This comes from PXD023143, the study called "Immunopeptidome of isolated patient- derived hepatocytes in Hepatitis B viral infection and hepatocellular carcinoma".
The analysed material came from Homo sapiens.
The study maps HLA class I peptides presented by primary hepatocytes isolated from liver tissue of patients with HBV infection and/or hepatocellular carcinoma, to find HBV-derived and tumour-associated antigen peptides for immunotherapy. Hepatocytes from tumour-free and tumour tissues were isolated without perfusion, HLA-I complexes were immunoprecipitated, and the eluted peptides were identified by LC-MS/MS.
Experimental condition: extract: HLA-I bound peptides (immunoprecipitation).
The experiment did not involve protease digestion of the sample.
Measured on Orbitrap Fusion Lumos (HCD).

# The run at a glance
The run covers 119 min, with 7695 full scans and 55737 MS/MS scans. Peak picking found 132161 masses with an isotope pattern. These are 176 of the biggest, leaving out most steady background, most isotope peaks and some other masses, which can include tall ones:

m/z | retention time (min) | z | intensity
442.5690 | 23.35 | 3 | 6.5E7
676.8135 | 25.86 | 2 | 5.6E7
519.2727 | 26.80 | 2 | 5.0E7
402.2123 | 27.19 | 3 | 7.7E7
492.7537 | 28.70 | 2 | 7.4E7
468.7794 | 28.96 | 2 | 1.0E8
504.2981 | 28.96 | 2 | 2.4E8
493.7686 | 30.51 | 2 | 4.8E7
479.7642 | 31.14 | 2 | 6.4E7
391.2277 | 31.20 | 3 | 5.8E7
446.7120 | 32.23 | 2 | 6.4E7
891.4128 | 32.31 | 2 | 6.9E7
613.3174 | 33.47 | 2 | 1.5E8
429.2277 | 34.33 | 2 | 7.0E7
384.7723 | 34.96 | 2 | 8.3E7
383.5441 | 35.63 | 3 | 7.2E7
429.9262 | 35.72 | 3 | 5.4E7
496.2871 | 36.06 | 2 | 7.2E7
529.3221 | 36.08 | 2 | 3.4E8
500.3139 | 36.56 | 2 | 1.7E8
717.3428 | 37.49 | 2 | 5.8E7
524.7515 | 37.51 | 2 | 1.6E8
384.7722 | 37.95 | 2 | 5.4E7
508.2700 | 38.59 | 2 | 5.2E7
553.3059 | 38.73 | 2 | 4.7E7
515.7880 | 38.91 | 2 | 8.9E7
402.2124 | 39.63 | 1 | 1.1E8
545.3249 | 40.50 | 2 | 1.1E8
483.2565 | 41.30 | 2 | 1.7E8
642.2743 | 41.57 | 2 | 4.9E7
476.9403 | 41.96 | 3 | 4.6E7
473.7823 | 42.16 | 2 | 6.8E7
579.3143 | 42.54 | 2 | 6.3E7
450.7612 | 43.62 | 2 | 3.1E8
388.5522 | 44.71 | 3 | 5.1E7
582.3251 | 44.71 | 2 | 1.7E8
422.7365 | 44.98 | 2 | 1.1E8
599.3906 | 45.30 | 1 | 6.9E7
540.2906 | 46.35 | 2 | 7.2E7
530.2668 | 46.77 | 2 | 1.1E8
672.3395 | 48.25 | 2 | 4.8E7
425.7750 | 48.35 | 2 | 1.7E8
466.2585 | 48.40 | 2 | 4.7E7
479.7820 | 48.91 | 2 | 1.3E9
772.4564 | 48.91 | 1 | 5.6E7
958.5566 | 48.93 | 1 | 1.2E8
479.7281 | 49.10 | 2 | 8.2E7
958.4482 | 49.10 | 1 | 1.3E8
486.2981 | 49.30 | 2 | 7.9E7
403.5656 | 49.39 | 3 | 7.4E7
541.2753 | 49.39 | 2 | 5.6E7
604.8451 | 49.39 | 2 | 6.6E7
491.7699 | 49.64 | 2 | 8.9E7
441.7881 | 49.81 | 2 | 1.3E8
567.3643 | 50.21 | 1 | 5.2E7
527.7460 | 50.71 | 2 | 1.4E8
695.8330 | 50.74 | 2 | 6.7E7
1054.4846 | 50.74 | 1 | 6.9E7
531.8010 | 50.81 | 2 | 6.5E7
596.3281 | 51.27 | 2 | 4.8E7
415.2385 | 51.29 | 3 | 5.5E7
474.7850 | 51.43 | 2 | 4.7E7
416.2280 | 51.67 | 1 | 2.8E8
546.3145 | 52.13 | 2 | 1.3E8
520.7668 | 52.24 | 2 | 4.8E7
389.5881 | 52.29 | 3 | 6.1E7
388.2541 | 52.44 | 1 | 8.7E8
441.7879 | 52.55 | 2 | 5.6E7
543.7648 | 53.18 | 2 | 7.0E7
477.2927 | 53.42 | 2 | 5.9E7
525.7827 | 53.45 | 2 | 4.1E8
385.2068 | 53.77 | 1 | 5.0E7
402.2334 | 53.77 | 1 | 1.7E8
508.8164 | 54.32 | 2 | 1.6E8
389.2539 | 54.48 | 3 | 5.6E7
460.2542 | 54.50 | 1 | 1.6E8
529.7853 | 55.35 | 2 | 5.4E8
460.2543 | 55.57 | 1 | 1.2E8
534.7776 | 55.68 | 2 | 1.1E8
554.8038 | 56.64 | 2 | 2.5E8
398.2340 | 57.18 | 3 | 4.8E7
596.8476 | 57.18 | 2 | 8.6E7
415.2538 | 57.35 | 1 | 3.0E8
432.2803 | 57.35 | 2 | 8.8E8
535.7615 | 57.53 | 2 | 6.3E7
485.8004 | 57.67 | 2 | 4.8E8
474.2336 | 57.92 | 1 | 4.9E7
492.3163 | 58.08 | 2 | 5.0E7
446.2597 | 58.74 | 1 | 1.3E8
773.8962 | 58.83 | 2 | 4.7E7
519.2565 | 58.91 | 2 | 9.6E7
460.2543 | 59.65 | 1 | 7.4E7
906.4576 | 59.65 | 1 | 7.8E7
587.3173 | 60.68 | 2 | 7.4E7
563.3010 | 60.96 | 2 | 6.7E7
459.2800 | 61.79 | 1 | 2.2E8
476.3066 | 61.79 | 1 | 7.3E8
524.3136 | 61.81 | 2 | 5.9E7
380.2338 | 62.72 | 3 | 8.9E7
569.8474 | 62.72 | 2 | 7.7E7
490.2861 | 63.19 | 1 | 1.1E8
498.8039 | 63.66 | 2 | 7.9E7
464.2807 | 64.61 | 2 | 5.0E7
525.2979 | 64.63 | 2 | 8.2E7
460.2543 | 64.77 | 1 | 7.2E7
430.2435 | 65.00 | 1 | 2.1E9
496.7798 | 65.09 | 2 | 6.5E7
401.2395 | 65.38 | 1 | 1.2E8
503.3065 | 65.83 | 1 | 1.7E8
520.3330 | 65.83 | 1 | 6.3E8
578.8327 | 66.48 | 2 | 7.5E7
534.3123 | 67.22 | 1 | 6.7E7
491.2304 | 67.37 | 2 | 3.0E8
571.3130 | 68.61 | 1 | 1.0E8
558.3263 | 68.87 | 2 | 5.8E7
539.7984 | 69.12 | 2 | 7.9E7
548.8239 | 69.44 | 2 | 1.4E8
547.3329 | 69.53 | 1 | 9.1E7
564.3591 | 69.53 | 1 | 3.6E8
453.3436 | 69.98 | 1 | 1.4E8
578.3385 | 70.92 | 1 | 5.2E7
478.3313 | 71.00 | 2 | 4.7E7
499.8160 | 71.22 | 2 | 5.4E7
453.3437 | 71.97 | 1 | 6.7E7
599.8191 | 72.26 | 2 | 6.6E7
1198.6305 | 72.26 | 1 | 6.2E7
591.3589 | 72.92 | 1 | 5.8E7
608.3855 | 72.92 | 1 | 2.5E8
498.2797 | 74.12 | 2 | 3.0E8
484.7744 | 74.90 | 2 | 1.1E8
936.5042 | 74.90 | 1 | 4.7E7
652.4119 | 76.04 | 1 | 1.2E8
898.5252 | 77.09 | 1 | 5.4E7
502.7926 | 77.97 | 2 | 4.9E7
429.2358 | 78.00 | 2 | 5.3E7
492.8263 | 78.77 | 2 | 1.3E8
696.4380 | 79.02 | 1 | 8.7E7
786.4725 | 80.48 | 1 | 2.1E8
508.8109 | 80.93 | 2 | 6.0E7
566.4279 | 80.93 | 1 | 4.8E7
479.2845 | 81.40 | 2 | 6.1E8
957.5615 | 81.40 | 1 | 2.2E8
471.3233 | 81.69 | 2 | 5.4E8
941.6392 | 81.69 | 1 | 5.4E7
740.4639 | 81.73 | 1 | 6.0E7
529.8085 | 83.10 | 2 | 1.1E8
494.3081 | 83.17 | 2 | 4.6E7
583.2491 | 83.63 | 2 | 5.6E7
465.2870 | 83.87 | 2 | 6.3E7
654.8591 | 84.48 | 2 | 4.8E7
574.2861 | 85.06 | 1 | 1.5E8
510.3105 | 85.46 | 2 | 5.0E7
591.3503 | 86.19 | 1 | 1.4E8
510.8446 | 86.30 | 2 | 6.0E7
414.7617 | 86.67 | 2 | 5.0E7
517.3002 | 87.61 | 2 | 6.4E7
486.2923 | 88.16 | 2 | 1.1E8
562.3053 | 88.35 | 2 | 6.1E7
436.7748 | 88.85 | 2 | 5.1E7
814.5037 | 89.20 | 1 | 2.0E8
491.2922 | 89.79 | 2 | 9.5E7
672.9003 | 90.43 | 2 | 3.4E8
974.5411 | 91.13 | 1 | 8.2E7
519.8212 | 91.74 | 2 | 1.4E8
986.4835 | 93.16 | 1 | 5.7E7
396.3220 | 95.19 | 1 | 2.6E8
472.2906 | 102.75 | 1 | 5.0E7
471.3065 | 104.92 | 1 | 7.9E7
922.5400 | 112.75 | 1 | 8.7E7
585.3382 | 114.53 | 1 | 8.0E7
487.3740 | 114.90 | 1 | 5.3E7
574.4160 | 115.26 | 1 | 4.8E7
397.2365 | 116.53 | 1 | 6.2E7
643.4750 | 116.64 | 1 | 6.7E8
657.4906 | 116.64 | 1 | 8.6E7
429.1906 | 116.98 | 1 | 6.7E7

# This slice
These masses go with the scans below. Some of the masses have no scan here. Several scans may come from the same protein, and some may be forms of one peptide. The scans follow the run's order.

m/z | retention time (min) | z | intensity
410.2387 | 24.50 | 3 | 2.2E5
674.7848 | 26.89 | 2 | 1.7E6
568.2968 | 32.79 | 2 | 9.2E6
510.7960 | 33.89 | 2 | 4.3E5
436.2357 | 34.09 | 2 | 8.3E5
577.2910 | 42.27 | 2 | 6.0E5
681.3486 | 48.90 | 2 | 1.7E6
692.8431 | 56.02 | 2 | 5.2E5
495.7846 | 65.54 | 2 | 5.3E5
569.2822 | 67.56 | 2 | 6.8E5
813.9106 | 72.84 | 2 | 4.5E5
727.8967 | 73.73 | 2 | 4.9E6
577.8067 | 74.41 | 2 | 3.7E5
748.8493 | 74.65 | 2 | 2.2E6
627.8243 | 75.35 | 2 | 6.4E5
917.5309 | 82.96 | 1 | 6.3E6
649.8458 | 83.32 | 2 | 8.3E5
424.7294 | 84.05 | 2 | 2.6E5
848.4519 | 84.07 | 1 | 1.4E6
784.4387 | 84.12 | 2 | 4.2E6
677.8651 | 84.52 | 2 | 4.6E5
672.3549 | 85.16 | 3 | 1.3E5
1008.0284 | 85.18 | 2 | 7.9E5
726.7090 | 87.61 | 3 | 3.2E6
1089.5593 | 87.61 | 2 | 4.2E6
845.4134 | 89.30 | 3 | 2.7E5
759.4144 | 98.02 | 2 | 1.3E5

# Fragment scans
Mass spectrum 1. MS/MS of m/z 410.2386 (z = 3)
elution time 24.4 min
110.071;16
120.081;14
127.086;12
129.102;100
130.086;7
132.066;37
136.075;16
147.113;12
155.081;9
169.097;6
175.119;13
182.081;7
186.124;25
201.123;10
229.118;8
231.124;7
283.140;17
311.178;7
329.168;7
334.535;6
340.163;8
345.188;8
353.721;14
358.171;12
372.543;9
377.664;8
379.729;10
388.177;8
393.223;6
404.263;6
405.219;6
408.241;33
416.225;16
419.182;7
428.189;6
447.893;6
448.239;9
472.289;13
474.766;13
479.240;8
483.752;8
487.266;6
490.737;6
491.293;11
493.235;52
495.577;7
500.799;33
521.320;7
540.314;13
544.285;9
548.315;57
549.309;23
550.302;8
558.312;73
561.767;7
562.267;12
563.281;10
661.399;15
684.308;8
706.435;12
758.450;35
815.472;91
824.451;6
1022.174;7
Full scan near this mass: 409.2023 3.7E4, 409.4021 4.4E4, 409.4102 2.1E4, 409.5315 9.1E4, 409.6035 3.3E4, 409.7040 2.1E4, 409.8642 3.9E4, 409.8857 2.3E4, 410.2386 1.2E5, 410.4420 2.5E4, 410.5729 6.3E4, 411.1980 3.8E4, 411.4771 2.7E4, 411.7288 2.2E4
Top hit: IDGKGPIGSKTR (99%)
Peak identities: y8 815.472 | y11^2 558.312 | y5 548.315 | y7 758.450 | y8^2 408.241 | y10^2 500.799 | GK internal 186.124 | y11-H2O^2 549.309 | y6 661.399 | y9^2 472.289 | y1 175.119 | DGKG internal 358.171 | GP-CO internal 127.086 | y4 491.293 | y7^2 379.729 | a2 201.123 | y11^3 372.543 | GP internal 155.081 | b2 229.118 | b6-H2O 550.302 | y3 404.263

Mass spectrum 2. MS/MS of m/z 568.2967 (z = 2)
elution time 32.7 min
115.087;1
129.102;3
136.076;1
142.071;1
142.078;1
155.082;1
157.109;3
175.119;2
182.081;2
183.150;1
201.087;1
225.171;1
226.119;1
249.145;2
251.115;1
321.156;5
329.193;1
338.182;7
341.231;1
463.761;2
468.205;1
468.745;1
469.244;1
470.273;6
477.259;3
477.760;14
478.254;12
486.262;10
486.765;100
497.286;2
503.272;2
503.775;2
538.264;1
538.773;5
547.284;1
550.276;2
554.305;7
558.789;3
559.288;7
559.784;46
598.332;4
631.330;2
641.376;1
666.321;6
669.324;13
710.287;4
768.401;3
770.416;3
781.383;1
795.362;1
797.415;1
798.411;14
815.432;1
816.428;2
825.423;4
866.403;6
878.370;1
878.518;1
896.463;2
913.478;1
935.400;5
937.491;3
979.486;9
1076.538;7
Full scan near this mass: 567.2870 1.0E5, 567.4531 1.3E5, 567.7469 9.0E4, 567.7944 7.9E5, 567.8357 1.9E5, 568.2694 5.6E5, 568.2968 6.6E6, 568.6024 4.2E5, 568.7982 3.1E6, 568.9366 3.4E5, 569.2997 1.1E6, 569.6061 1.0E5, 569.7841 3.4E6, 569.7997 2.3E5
Top hit: RLAEQAERY (99%)
Peak identities: p-NH3^2 559.784 | b7 798.411 | b8^2 477.760 | y8 979.486 | y2 338.182 | p-H2O^2 559.288 | y7 866.403 | b4 470.273 | y5 666.321 | y2-NH3 321.156 | b5 598.332 | b8-NH3 937.491 | a7 770.416 | y1 182.081 | imm(Y) 136.076 | b8-NH3^2 469.244 | y4 538.264 | b7-NH3 781.383 | y6 795.362 | b3 341.231

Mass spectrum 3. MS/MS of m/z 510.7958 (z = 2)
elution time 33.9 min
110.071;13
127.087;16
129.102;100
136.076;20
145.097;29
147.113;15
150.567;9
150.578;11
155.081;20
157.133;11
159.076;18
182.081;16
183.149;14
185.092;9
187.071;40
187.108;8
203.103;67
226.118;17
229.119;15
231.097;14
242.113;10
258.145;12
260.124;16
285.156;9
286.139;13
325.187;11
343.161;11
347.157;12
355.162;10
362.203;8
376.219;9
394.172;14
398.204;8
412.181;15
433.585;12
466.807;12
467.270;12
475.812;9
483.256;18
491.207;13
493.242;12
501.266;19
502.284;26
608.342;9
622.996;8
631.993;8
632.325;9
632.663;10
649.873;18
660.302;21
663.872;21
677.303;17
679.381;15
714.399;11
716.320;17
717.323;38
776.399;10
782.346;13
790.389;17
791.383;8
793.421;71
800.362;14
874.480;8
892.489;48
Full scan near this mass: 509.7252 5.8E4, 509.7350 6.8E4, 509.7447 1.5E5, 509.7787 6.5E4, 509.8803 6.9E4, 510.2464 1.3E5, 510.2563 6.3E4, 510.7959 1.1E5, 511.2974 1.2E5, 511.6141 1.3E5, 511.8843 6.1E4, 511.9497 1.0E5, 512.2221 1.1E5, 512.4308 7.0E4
Top hit: KVNAVFSQK (99%)
Peak identities: y1-H2O 129.102 | y7 793.421 | y8 892.489 | p-NH3^2 502.284 | y6 679.381 | y1 147.113 | y2-NH3 258.145 | b3-NH3 325.187 | y7-NH3 776.399 | VNA internal 285.156 | y5 608.342 | y3 362.203 | b8 874.480

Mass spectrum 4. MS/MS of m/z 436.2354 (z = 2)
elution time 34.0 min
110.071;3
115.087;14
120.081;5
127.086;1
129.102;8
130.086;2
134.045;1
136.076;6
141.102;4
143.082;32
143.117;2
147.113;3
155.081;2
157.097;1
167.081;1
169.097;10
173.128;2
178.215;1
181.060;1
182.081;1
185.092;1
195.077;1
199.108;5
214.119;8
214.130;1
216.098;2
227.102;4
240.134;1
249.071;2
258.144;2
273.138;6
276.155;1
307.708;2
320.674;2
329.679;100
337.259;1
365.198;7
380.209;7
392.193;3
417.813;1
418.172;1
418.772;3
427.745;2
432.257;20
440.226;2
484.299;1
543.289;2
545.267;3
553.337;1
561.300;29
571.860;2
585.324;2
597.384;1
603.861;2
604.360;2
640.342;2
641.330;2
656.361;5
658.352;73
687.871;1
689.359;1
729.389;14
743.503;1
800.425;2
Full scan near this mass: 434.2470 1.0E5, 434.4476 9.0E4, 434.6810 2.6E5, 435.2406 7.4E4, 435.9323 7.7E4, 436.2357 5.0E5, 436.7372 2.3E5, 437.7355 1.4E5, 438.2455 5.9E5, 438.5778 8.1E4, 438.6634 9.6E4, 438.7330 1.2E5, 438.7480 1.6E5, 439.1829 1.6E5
Top hit: AAAAAAGSGPK (85%)
Peak identities: y8^2 329.679 | y8 658.352 | b2 143.082 | a2 115.087 | y9 729.389 | y1-H2O 129.102 | b3 214.119 | y9^2 365.198 | y1 147.113 | GP internal 155.081 | y8-H2O 640.342 | AGS internal 216.098 | y8-H2O^2 320.674 | y1-NH3 130.086 | y10 800.425 | y8-NH3 641.330 | GP-CO internal 127.086

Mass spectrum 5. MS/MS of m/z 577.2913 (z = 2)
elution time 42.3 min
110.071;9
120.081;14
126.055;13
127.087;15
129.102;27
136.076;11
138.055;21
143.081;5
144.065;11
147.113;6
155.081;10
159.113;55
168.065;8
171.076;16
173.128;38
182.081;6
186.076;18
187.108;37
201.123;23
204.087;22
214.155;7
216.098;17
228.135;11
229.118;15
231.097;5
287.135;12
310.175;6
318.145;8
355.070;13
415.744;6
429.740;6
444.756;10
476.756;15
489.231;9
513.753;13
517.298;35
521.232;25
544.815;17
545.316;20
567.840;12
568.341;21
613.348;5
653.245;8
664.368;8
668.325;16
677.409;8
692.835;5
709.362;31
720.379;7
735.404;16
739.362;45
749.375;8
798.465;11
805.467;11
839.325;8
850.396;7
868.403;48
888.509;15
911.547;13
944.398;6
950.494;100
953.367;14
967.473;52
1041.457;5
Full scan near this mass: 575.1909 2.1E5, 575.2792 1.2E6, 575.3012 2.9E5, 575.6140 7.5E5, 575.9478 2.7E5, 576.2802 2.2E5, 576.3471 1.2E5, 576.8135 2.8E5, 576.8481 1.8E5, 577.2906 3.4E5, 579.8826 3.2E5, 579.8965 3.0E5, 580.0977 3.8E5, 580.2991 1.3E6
Top hit: SVVEASEAAYK (99%)
Peak identities: a2 159.113 | y9 967.473 | y8 868.403 | y7 739.362 | b2 187.108 | y1-H2O 129.102 | y6 668.325 | imm(Y) 136.076 | y8-H2O 850.396 | y1 147.113 | y2 310.175

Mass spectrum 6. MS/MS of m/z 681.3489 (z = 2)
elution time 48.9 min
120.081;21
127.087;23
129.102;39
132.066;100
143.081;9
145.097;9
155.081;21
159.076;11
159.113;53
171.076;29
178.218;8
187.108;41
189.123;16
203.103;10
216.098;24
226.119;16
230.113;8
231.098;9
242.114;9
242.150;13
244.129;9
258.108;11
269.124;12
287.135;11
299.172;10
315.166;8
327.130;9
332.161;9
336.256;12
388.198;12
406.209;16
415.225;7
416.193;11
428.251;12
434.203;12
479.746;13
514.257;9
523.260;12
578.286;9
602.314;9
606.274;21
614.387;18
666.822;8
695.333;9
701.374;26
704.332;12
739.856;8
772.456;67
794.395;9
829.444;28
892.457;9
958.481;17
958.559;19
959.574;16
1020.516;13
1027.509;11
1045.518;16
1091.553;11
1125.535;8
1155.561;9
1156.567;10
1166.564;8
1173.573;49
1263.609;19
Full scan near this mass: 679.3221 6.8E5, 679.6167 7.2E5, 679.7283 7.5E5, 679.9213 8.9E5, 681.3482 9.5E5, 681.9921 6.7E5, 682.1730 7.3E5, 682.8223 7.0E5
Top hit: KDALSSVQESQVA (99%)
Peak identities: b11 1173.573 | b8 829.444 | b9 958.481 | y2 189.123 | b10 1045.518 | b2-H2O 226.119 | b9^2 479.746 | b4 428.251 | b10^2 523.260 | b10-H2O 1027.509 | y3-H2O 299.172 | b11-H2O isotope 1156.567 | b2 244.129 | b11-H2O^2 578.286 | b11-H2O 1155.561 | b10-H2O^2 514.257 | b6 602.314 | b3 315.166 | b8^2 415.225

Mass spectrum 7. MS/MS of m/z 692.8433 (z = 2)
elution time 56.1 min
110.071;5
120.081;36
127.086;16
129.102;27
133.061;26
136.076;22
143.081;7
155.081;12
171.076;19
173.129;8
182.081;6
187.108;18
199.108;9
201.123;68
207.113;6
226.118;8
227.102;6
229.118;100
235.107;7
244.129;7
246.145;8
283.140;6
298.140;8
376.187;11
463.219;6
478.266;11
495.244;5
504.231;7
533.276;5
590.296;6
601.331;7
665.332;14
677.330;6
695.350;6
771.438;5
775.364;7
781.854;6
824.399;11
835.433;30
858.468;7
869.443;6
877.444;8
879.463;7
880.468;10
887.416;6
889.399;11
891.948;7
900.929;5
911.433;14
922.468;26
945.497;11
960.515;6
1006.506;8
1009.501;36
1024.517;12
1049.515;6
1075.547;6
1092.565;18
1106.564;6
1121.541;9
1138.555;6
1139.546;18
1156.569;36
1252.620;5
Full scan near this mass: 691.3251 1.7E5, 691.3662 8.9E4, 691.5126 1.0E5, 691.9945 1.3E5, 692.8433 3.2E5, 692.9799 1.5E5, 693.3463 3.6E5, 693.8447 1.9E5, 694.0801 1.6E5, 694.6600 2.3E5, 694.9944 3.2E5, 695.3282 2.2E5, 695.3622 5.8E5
Top hit: VEFSSGLKGM[Oxidation]SLN (99%)
Peak identities: b2 229.118 | a2 201.123 | y10 1009.501 | imm(F) 120.081 | y11 1156.569 | y8 835.433 | y1 133.061 | y9 922.468 | y11-CH4SO 1092.565 | b11 1139.546 | y6 665.332 | b3 376.187 | y10-CH4SO 945.497 | b11-H2O 1121.541 | y2 246.145 | y9-CH4SO 858.468 | FS internal 235.107 | y6-CH4SO 601.331 | y11-H2O 1138.555 | b11-CH4SO 1075.547 | FS-CO internal 207.113 | b4 463.219 | b12 1252.620 | y8-CH4SO 771.438

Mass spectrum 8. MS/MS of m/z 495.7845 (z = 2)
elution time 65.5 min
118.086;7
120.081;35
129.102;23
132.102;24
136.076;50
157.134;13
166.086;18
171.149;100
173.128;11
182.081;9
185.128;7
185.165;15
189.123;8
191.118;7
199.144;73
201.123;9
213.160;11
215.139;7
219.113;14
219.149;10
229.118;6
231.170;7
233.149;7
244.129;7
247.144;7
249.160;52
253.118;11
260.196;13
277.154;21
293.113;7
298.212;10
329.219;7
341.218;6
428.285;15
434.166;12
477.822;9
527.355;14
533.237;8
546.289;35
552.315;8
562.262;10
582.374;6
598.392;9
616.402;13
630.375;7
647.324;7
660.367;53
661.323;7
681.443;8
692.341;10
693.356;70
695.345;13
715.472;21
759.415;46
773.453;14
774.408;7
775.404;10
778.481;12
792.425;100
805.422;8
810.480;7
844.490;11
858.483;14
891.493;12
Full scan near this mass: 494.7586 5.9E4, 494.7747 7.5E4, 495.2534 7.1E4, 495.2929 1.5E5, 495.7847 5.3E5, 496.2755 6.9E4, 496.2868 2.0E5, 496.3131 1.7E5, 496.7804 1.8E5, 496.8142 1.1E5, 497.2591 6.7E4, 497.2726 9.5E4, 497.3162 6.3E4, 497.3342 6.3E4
Top hit: VVVFGNDKL (99%)
Peak identities: y7 792.425 | a2 171.149 | b2 199.144 | y6 693.356 | y5 546.289 | imm(F) 120.081 | y1 132.102 | y2 260.196 | y8 891.493 | FGND internal 434.166 | b3 298.212 | VF-CO internal 219.149 | y7-NH3 775.404 | VF internal 247.144 | DK internal 244.129 | y7-H2O 774.408

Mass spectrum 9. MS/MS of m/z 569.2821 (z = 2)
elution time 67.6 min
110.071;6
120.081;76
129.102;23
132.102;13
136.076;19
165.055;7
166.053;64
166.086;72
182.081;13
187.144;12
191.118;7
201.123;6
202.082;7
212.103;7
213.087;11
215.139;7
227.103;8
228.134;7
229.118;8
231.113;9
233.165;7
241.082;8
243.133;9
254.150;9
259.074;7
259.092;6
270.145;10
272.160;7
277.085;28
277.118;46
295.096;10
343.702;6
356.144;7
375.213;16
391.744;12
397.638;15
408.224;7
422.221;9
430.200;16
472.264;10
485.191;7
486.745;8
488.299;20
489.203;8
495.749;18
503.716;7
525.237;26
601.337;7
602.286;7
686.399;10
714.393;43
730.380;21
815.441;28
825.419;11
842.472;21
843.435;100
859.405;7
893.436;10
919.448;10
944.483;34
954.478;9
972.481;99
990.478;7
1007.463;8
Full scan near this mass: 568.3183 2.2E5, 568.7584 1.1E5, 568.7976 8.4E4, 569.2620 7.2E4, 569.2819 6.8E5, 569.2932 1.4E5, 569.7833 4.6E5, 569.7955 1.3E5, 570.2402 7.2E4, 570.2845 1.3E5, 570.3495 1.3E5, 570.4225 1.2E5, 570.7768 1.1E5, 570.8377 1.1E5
Top hit: FARLPEEEF (99%)
Peak identities: b7 843.435 | b8 972.481 | imm(F) 120.081 | y1 166.086 | y2-H2O 277.118 | b6 714.393 | a8 944.483 | a7 815.441 | b4 488.299 | y8^2 495.749 | b3 375.213 | b7-H2O 825.419 | a6 686.399 | y7 919.448 | b7^2 422.221 | b8^2 486.745 | PE internal 227.103 | EE-H2O internal 241.082 | PEEE internal 485.191 | PEE internal 356.144 | a2 191.118 | y8 990.478 | EE internal 259.092

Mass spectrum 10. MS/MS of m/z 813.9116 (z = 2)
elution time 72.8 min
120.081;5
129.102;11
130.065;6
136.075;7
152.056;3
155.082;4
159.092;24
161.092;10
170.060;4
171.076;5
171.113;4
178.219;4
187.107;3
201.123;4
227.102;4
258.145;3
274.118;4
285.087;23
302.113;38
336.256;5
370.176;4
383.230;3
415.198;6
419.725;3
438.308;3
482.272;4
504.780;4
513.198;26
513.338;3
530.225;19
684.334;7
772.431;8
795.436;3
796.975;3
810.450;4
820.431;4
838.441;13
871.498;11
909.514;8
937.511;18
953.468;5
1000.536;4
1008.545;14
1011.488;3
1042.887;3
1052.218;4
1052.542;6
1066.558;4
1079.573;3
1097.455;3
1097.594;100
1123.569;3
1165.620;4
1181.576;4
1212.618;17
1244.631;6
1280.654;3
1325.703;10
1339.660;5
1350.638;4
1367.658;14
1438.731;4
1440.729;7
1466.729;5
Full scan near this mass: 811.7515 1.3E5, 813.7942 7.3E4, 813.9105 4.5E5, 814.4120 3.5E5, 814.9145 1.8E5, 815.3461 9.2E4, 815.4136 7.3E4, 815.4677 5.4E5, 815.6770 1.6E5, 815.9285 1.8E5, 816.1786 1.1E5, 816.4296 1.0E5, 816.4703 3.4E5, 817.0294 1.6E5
Top hit: WDLDPEVRPTSAVAA (99%)
Peak identities: y11 1097.594 | b2 302.113 | imm(W) 159.092 | b4 530.225 | y12 1212.618 | b12 1367.658 | y9 871.498 | y2 161.092 | y13 1325.703 | y8 772.431 | y14 1440.729 | b12^2 684.334 | b3 415.198 | b13 1466.729 | a12 1339.660 | AV internal 171.113 | y10 1000.536 | PE internal 227.102 | b12-NH3 1350.638 | a13 1438.731 | PEVR internal 482.272 | a2 274.118 | SAV internal 258.145 | b8 1011.488 | y11-H2O 1079.573

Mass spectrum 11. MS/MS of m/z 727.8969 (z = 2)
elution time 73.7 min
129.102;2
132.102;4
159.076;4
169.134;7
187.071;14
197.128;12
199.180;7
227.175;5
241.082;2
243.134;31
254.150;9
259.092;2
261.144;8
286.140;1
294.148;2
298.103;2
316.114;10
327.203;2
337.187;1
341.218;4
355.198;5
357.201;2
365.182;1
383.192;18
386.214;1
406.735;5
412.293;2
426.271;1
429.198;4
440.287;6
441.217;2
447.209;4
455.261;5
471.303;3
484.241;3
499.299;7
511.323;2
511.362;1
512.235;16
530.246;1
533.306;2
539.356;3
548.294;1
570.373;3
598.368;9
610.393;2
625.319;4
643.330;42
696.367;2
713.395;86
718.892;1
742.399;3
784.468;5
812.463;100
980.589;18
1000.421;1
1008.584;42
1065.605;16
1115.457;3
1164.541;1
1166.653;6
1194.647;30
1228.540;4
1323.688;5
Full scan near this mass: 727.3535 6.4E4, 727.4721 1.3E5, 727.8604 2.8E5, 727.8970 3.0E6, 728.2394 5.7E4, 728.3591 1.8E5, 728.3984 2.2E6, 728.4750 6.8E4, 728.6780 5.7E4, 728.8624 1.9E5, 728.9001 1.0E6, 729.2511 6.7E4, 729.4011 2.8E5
Top hit: RTGAIVDVPVGEEL (99%)
Peak identities: b8 812.463 | b7 713.395 | b10 1008.584 | y6 643.330 | y2-H2O 243.134 | b12 1194.647 | PVGE internal 383.192 | a10 980.589 | b11 1065.605 | PVGEE internal 512.235 | GE internal 187.071 | VP internal 197.128 | GEE internal 316.114 | b6 598.368 | PVG internal 254.150 | y2 261.144 | b5 499.299 | VP-CO internal 169.134 | a12 1166.653 | b8^2 406.735 | b9^2 455.261 | a8 784.468 | b13 1323.688 | GAIV internal 341.218 | y1 132.102 | y6-H2O 625.319 | TG internal 159.076 | y4-H2O 429.198 | y4 447.209 | a6 570.373 | a5 471.303 | y7 742.399 | b7-NH3 696.367 | EE internal 259.092 | b7^2 357.201 | b11^2 533.306 | GEE-H2O internal 298.103 | EE-H2O internal 241.082 | p-H2O^2 718.892 | b4 386.214 | VGE internal 286.140

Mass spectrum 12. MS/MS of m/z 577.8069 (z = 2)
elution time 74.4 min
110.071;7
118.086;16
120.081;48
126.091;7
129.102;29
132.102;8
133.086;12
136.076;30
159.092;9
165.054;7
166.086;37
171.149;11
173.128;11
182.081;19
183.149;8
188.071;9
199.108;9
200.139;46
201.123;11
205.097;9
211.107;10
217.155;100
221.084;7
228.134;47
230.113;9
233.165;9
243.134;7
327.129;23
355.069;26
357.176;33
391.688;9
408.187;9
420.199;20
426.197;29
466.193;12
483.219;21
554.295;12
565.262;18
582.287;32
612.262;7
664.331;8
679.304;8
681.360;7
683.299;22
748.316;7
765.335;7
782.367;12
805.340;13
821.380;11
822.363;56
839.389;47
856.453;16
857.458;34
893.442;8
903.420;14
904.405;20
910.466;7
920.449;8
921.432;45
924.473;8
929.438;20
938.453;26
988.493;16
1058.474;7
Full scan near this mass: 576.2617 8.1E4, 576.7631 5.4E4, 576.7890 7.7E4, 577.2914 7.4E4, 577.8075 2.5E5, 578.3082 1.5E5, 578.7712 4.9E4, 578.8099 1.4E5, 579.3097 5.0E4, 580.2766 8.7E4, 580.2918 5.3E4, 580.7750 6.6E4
Top hit: NLEPDNVGVVV (99%)
Peak identities: y2 217.155 | b8-NH3 822.363 | b8 839.389 | b2 228.134 | a2 200.139 | b9-NH3 921.432 | b3 357.176 | PDNVGV internal 582.287 | PDNV internal 426.197 | b9 938.453 | PDN internal 327.129 | b6 683.299 | PDNVG internal 483.219 | y1 118.086 | b7 782.367 | b8-H2O 821.380 | b2-NH3 211.107 | b9-H2O 920.449 | b7-NH3 765.335 | a9 910.466 | LE internal 243.134

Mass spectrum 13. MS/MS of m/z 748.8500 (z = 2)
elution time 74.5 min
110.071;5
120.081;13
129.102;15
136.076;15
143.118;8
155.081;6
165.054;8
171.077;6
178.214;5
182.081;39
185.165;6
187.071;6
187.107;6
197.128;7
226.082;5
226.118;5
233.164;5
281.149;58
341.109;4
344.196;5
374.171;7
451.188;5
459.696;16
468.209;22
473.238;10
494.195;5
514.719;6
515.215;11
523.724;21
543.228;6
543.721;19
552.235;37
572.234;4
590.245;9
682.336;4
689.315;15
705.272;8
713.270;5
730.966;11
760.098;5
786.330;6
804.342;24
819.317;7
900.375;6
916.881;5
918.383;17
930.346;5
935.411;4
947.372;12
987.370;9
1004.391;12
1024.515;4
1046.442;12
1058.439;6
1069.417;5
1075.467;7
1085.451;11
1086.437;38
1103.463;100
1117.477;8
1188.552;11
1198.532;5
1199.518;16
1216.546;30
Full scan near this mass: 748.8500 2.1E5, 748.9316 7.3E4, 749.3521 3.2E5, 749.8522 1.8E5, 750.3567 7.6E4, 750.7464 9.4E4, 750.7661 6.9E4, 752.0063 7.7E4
Top hit: VPFESEDNQGIVY (90%); PVFESEDNQGIVY (10%)
Peak identities, assuming the first: b10 1103.463 | y2 281.149 | y1 182.081 | b10-NH3 1086.437 | b11 1216.546 | b7 804.342 | b8 918.383 | b11-NH3 1199.518 | b6 689.315 | imm(Y) 136.076 | imm(F) 120.081 | b9 1046.442 | b10-H2O 1085.451 | a11 1188.552 | b4 473.238 | PFESE internal 590.245 | PFESED internal 705.272 | PFE internal 374.171 | a10 1075.467 | b2 197.128 | b8-H2O 900.375 | b7-H2O 786.330 | b3 344.196 | b11-H2O 1198.532

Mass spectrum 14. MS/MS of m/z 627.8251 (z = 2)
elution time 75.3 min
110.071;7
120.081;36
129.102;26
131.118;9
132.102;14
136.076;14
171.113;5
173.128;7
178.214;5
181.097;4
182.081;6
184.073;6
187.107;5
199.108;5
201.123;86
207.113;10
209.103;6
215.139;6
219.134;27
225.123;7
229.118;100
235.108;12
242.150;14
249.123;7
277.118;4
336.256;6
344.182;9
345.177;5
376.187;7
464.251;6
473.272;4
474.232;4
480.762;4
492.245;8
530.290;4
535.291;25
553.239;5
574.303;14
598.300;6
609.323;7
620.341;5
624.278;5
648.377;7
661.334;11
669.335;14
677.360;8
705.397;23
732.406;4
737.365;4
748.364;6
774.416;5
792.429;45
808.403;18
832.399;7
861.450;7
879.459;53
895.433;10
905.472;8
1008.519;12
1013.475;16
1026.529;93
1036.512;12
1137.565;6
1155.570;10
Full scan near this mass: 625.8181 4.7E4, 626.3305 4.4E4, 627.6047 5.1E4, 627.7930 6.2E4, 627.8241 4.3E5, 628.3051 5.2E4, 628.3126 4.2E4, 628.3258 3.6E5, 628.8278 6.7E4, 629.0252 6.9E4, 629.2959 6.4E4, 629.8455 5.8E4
Against scan 7, the neutral mass is about 130.04 Da lighter. The peaks in common include that scan's b2 and b3. Shifted by that mass: that scan's y6 to 535.291 (y5 here), y8 to 705.397 (y7 here), y9 to 792.429 (y8 here), y10 to 879.459 (y9 here), y11 to 1026.529 (y10 here).
Top hit: VEFSSGLKGMSL (99%)
Peak identities: b2 229.118 | y10 1026.529 | a2 201.123 | y9 879.459 | y8 792.429 | imm(F) 120.081 | y2 219.134 | y5 535.291 | y7 705.397 | y1 132.102 | FS internal 235.108 | y10-H2O 1008.519 | b10 1036.512 | y11 1155.570 | FS-CO internal 207.113 | b9 905.472 | b3 376.187 | EF-CO internal 249.123 | y9-H2O 861.450 | y6 648.377 | y11-H2O 1137.565 | y8-H2O 774.416 | GL internal 171.113 | SSGL internal 345.177 | EF internal 277.118

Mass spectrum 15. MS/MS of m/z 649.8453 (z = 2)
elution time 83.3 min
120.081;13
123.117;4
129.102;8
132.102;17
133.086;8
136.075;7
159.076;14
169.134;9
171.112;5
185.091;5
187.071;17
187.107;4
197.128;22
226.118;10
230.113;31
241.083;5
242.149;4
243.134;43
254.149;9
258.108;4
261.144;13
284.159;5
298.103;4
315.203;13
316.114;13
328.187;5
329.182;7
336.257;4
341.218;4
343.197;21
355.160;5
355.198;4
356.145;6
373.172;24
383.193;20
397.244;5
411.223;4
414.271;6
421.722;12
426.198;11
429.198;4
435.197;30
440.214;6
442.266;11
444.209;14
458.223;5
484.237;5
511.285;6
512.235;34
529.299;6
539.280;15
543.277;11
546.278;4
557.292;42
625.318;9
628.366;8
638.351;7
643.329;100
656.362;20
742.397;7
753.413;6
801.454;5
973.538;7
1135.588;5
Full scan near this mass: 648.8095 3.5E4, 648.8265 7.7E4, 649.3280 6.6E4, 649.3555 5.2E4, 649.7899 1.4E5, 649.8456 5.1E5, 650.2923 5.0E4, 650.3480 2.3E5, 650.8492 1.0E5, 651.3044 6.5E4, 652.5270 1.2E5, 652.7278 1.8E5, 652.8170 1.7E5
Compared with scan 11, this peptide measures about 156.10 Da lighter. Shared peaks include that scan's y1, y2, y6 and y7. Shifted by that mass: scan 11's b4 to 230.113 (b3 here), b5 to 343.197 (b4 here), b6 to 442.266 (b5 here), b7 to 557.292 (b6 here), b8 to 656.362 (b7 here).
Top hit: TGAIVDVPVGEEL (99%)
Peak identities: y6 643.329 | y2-H2O 243.134 | b6 557.292 | PVGEE internal 512.235 | b3 230.113 | VP internal 197.128 | b4 343.197 | PVGE internal 383.193 | b7 656.362 | y1 132.102 | GE internal 187.071 | b6-H2O 539.280 | b2 159.076 | GEE internal 316.114 | y2 261.144 | a4 315.203 | b5 442.266 | VP-CO internal 169.134 | y6-H2O 625.318 | PVG internal 254.149 | a7 628.366 | b7-H2O 638.351 | y7 742.397 | a5 414.271 | b8 753.413 | a6 529.299 | IVD internal 328.187 | GAI internal 242.149 | y5 546.278 | GEE-H2O internal 298.103 | GAIV internal 341.218 | VDVP internal 411.223 | y4-H2O 429.198

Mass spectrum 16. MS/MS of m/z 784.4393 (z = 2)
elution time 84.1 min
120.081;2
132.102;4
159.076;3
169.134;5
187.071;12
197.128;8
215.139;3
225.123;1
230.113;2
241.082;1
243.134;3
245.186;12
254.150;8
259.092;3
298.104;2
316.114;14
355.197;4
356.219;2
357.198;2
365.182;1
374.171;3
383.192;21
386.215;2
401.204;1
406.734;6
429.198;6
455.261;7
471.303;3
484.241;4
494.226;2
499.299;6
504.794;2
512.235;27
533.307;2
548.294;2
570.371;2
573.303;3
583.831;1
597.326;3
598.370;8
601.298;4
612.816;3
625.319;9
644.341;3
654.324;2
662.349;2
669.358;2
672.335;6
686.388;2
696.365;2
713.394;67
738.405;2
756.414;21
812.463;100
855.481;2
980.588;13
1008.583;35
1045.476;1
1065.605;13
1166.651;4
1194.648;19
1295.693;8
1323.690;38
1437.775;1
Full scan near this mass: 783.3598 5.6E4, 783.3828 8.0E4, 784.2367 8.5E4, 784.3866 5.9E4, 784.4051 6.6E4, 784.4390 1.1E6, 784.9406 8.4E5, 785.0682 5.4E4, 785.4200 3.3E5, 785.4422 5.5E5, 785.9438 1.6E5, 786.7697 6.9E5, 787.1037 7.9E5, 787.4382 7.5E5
Compared with scan 11, this peptide measures about 113.08 Da heavier. The peaks in common include scan 11's b8^2, b9^2, b10, b11, b11^2, b12, b13 and y1. Moved by the same mass: scan 11's y6 to 756.414 (y7 here), y7 to 855.481 (y8 here).
Top hit: RTGAIVDVPVGEELL (99%)
Peak identities: b8 812.463 | b7 713.394 | b13 1323.690 | b10 1008.583 | PVGEE internal 512.235 | y7 756.414 | PVGE internal 383.192 | b12 1194.648 | GEE internal 316.114 | b11 1065.605 | a10 980.588 | GE internal 187.071 | y2 245.186 | PVGEEL internal 625.319 | b6 598.370 | PVG internal 254.150 | VP internal 197.128 | a13 1295.693 | b9^2 455.261 | b5 499.299 | GEEL internal 429.198 | b8^2 406.734 | VP-CO internal 169.134 | y1 132.102 | a12 1166.651 | EL-CO internal 215.139 | EL internal 243.134 | EE internal 259.092 | a5 471.303 | TG internal 159.076 | b11^2 533.307 | a6 570.371 | b10^2 504.794 | y8 855.481 | y7-H2O 738.405 | b7-NH3 696.365 | b13^2 662.349 | TGA internal 230.113 | b7^2 357.198 | y3-H2O 356.219 | b4 386.215 | GEE-H2O internal 298.104 | EE-H2O internal 241.082 | EL-H2O internal 225.123

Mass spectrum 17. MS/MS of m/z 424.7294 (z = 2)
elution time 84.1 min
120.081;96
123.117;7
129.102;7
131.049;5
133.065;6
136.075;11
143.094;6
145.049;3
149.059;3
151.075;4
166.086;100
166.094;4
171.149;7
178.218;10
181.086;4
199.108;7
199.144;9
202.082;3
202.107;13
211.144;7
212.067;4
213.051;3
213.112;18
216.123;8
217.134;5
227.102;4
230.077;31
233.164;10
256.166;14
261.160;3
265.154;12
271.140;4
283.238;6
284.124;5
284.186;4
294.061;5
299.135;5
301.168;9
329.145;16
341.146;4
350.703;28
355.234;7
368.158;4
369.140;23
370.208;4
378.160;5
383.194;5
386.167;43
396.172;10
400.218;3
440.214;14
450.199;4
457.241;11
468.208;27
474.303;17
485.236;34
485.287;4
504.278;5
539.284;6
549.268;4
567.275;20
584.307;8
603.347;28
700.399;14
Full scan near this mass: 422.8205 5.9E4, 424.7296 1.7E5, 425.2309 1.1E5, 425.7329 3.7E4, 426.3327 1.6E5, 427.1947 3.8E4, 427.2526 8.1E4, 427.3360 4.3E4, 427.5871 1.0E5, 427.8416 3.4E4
Top hit: DNVGVVVF (99%)
Peak identities: y1 166.086 | imm(F) 120.081 | b4 386.167 | b5 485.236 | b2 230.077 | b5-NH3 468.208 | b4-NH3 369.140 | b6-NH3 567.275 | b3 329.145 | VGV internal 256.166 | y2 265.154 | a5 457.241 | VV internal 199.144 | b6 584.307 | VV-CO internal 171.149 | VGVV internal 355.234 | b4-H2O 368.158 | NVG internal 271.140 | NVGV internal 370.208 | b2-H2O 212.067 | a2 202.082 | b2-NH3 213.051

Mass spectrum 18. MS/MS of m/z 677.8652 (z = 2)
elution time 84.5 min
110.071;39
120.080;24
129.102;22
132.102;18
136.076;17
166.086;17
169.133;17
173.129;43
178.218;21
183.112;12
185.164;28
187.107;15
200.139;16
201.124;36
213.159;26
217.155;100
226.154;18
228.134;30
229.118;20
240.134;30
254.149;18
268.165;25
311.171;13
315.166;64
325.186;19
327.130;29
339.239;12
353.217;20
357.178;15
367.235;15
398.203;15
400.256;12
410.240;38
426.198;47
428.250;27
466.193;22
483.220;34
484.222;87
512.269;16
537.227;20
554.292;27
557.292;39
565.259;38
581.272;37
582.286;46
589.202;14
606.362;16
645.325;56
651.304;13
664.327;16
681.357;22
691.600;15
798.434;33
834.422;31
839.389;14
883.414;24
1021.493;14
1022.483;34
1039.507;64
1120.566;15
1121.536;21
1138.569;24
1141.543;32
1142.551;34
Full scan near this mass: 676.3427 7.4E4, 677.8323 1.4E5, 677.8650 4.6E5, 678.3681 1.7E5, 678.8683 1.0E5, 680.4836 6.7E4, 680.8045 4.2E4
Against scan 12, this peptide measures about 200.12 Da heavier. The peaks in common include scan 12's y2. Shifted by that mass: scan 12's b2 to 428.250 (b4 here), b3 to 557.292 (b5 here), b6 to 883.414 (b8 here), b8 to 1039.507 (b10 here), b9 to 1138.569 (b11 here).
Top hit: SLNLEPDNVGVVV (99%)
Peak identities: y2 217.155 | b3 315.166 | b10 1039.507 | PDNV internal 426.198 | PDNVGV internal 582.286 | a2 173.129 | b5 557.292 | b4-H2O 410.240 | b2 201.124 | b10-NH3 1022.483 | PDNVG internal 483.220 | y8 798.434 | PDN internal 327.130 | b4 428.250 | b11 1138.569 | b8 883.414 | b11-NH3 1121.536 | b11-H2O 1120.566 | NLE internal 357.178 | b10-H2O 1021.493 | b2-H2O 183.112 | a4 400.256

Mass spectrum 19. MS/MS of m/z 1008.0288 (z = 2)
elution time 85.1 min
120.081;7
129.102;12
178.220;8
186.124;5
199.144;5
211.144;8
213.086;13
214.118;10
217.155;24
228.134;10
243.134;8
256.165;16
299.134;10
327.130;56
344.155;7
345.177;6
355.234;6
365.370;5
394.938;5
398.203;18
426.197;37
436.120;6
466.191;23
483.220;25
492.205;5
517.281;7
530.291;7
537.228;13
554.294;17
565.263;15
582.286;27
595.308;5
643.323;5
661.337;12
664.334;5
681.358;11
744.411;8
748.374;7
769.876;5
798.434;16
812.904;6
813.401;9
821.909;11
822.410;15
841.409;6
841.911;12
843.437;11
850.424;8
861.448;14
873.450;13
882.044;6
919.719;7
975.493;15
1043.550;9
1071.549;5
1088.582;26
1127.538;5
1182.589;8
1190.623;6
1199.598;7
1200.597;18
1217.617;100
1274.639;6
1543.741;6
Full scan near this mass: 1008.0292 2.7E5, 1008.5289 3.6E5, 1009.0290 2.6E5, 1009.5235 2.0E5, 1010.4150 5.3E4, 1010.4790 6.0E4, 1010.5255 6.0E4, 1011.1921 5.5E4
Against scan 18, this peptide measures about 660.33 Da heavier. Recurring here: that scan's y2 and y8. Shifted by that mass: that scan's b2 to 861.448 (b9 here), b3 to 975.493 (b10 here), b4 to 1088.582 (b11 here), b5 to 1217.617 (b12 here), b8 to 1543.741 (b15 here).
Top hit: SSGLKGMSLNLEPDNVGVVV (99%)
Peak identities: b12 1217.617 | PDN internal 327.130 | PDNV internal 426.197 | PDNVGV internal 582.286 | b11 1088.582 | PDNVG internal 483.220 | y2 217.155 | b12-NH3 1200.597 | y8 798.434 | VGV internal 256.165 | b16^2 isotope 822.410 | b10 975.493 | b9 861.448 | PD internal 213.086 | b17-NH3^2 841.911 | b7 661.337 | b16^2 821.909 | b9-H2O 843.437 | NV internal 214.118 | LN internal 228.134 | b16-NH3^2 813.401 | LE internal 243.134 | b17^2 850.424 | b12-H2O 1199.598 | b8 748.374 | b6 530.291 | b15 1543.741 | b16-H2O^2 812.904 | b4 345.177 | b17-H2O^2 841.409 | y4-H2O 355.234 | b7-H2O 643.323 | b11-NH3 1071.549 | KG internal 186.124 | y2-H2O 199.144

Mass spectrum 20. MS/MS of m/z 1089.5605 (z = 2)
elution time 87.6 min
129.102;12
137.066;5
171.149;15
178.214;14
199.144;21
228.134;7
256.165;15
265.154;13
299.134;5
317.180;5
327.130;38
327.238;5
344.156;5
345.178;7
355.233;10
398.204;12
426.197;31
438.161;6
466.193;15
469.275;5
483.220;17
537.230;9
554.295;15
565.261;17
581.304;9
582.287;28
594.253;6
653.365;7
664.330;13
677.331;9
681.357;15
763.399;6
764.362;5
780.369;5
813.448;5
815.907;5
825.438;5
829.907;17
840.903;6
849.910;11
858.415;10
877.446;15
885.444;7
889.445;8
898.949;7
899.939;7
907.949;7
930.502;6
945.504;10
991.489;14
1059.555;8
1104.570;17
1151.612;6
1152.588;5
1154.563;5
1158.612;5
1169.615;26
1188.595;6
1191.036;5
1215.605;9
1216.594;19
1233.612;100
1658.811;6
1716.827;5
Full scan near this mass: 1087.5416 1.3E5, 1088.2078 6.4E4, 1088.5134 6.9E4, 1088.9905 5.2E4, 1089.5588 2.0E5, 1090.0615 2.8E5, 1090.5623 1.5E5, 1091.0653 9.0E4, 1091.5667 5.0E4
Top hit: SSGLKGM[Oxidation]SLNLEPDNVGVVVF (99%)
Peak identities: b12 1233.612 | PDN internal 327.130 | PDNV internal 426.197 | PDNVGV internal 582.287 | y11-H2O 1169.615 | b12-NH3 1216.594 | b16^2 829.907 | b11 1104.570 | PDNVG internal 483.220 | VGV internal 256.165 | b9 877.446 | b10 991.489 | y2 265.154 | b17-NH3^2 849.910 | VGVV internal 355.233 | b17^2 858.415 | y9 945.504 | b7 677.331 | b12-H2O 1215.605 | b18^2 907.949 | b4 345.178 | b18-H2O^2 898.949 | b16 1658.811 | b15^2 780.369 | a4 317.180 | b9-CH4SO 813.448 | b8 764.362

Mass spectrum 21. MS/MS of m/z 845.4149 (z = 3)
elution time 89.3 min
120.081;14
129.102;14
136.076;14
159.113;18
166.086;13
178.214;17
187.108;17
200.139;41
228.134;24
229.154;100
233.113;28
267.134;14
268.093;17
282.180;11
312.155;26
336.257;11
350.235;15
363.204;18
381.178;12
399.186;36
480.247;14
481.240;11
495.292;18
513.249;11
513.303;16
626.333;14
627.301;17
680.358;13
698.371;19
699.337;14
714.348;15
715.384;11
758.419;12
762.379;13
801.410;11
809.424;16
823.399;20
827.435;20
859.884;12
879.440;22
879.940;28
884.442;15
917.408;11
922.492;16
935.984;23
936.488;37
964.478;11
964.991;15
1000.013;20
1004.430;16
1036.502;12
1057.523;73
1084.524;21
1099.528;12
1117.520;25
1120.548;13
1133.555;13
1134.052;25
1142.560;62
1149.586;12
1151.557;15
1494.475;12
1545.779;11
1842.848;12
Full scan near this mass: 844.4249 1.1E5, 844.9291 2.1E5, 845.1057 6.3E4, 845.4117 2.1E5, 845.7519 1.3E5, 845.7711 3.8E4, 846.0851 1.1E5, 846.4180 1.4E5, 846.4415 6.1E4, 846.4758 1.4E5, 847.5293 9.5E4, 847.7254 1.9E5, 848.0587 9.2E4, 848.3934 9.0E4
Top hit: [Gln->pyro-Glu]-QKTGTAEMSSILEERILGADTSVD (90%)
Peak identities: b20^2 1057.523 | b22-H2O^2 1142.560 | b17^2 isotope 936.488 | b16^2 isotope 879.940 | y2 233.113 | b11 1117.520 | b17^2 935.984 | b16^2 879.440 | b19^2 1000.013 | b10 1004.430 | y15^2 809.424 | b22^2 1151.557 | b7 699.337 | b11-H2O 1099.528 | b4-NH3 381.178 | b18^2 964.478 | b5-H2O 481.240 | b9 917.408

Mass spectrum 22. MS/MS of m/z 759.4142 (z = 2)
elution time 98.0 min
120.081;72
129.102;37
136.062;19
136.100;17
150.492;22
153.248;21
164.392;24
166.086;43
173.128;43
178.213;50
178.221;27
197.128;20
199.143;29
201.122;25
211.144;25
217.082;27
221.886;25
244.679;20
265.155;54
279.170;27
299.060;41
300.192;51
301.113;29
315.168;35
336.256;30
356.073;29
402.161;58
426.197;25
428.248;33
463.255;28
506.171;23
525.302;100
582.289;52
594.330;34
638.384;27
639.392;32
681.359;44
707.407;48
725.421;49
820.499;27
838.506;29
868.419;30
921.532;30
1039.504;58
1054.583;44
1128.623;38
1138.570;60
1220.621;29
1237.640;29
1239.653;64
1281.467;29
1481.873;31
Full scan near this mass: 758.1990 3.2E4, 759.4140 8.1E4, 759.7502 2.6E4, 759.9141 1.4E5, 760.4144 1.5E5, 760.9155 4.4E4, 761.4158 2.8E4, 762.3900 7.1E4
Top hit: IPTNVISITDGQIF (99%)
Peak identities: b5 525.302 | imm(F) 120.081 | b12 1239.653 | TDGQ internal 402.161 | VIS internal 300.192 | b7 725.421 | b7-H2O 707.407 | b10 1054.583 | y1 166.086 | TNV internal 315.168 | TNVI internal 428.248 | b9-H2O 921.532 | b8 838.506 | DGQ internal 301.113 | b8-H2O 820.499 | b6 638.384 | y2 279.170 | b2 211.144

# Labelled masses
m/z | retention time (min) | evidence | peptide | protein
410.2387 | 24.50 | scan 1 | IDGKGPIGSKTR | ATP5F1A
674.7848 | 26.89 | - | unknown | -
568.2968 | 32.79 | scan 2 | RLAEQAERY | YWHAH (or a close relative)
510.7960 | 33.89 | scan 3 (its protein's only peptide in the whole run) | KVNAVFSQK | MDFIC (rests on one peptide)
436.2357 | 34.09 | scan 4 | AAAAAAGSGPK | FLII
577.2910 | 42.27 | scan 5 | SVVEASEAAYK | YWHAH
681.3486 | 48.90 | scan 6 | KDALSSVQESQVA | APOC3
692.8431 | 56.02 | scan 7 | VEFSSGLKGM[Oxidation]SLN | ATP5F1A
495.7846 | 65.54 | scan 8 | VVVFGNDKL | ATP5F1A
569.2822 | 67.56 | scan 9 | FARLPEEEF | FLII
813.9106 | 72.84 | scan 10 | WDLDPEVRPTSAVAA | APOC3
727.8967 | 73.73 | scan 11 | RTGAIVDVPVGEEL | ATP5F1A
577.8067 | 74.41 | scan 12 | NLEPDNVGVVV | ATP5F1A
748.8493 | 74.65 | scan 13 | VPFESEDNQGIVY | FLII
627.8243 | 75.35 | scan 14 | VEFSSGLKGMSL | ATP5F1A
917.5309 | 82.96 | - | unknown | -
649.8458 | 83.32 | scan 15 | TGAIVDVPVGEEL | ATP5F1A
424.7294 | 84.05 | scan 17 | DNVGVVVF | ATP5F1A
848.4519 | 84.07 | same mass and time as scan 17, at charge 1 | DNVGVVVF | ATP5F1A
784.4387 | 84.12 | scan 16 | RTGAIVDVPVGEELL | ATP5F1A
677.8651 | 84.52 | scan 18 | SLNLEPDNVGVVV | ATP5F1A
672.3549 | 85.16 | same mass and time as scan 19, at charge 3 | SSGLKGMSLNLEPDNVGVVV | ATP5F1A
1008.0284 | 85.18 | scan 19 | SSGLKGMSLNLEPDNVGVVV | ATP5F1A
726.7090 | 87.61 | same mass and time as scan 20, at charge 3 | SSGLKGM[Oxidation]SLNLEPDNVGVVVF | ATP5F1A
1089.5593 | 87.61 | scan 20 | SSGLKGM[Oxidation]SLNLEPDNVGVVVF | ATP5F1A
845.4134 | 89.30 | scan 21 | [Gln->pyro-Glu]-QKTGTAEMSSILEERILGADTSVD | ATP5F1A
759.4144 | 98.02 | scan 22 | IPTNVISITDGQIF | ATP5F1A

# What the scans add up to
- Scans 1, 7, 8, 11, 12, 14, 15, 16, 17, 18, 19, 20, 21 and 22: 14 peptides of ATP synthase F(1) complex subunit alpha, mitochondrial (ATP5F1A, P25705). These scans cover residues 44-67, 96-124, 133-147, 158-169 and 381-394 of its 553 residues.
- Scans 2 and 5: 2 peptides of 14-3-3 protein eta (YWHAH, Q04917). These scans cover residues 12-20 and 145-155 of its 246 residues. 1 of the peptides could also come from a close relative.
- Scans 4, 9 and 13: 3 peptides of Protein flightless-1 homolog (FLII, Q13045). These scans cover residues 411-421, 917-925 and 1090-1102 of its 1269 residues.
- Scans 6 and 10: 2 peptides of Apolipoprotein C-III (APOC3, P02656). These scans cover residues 44-56 and 85-99 of its 99 residues.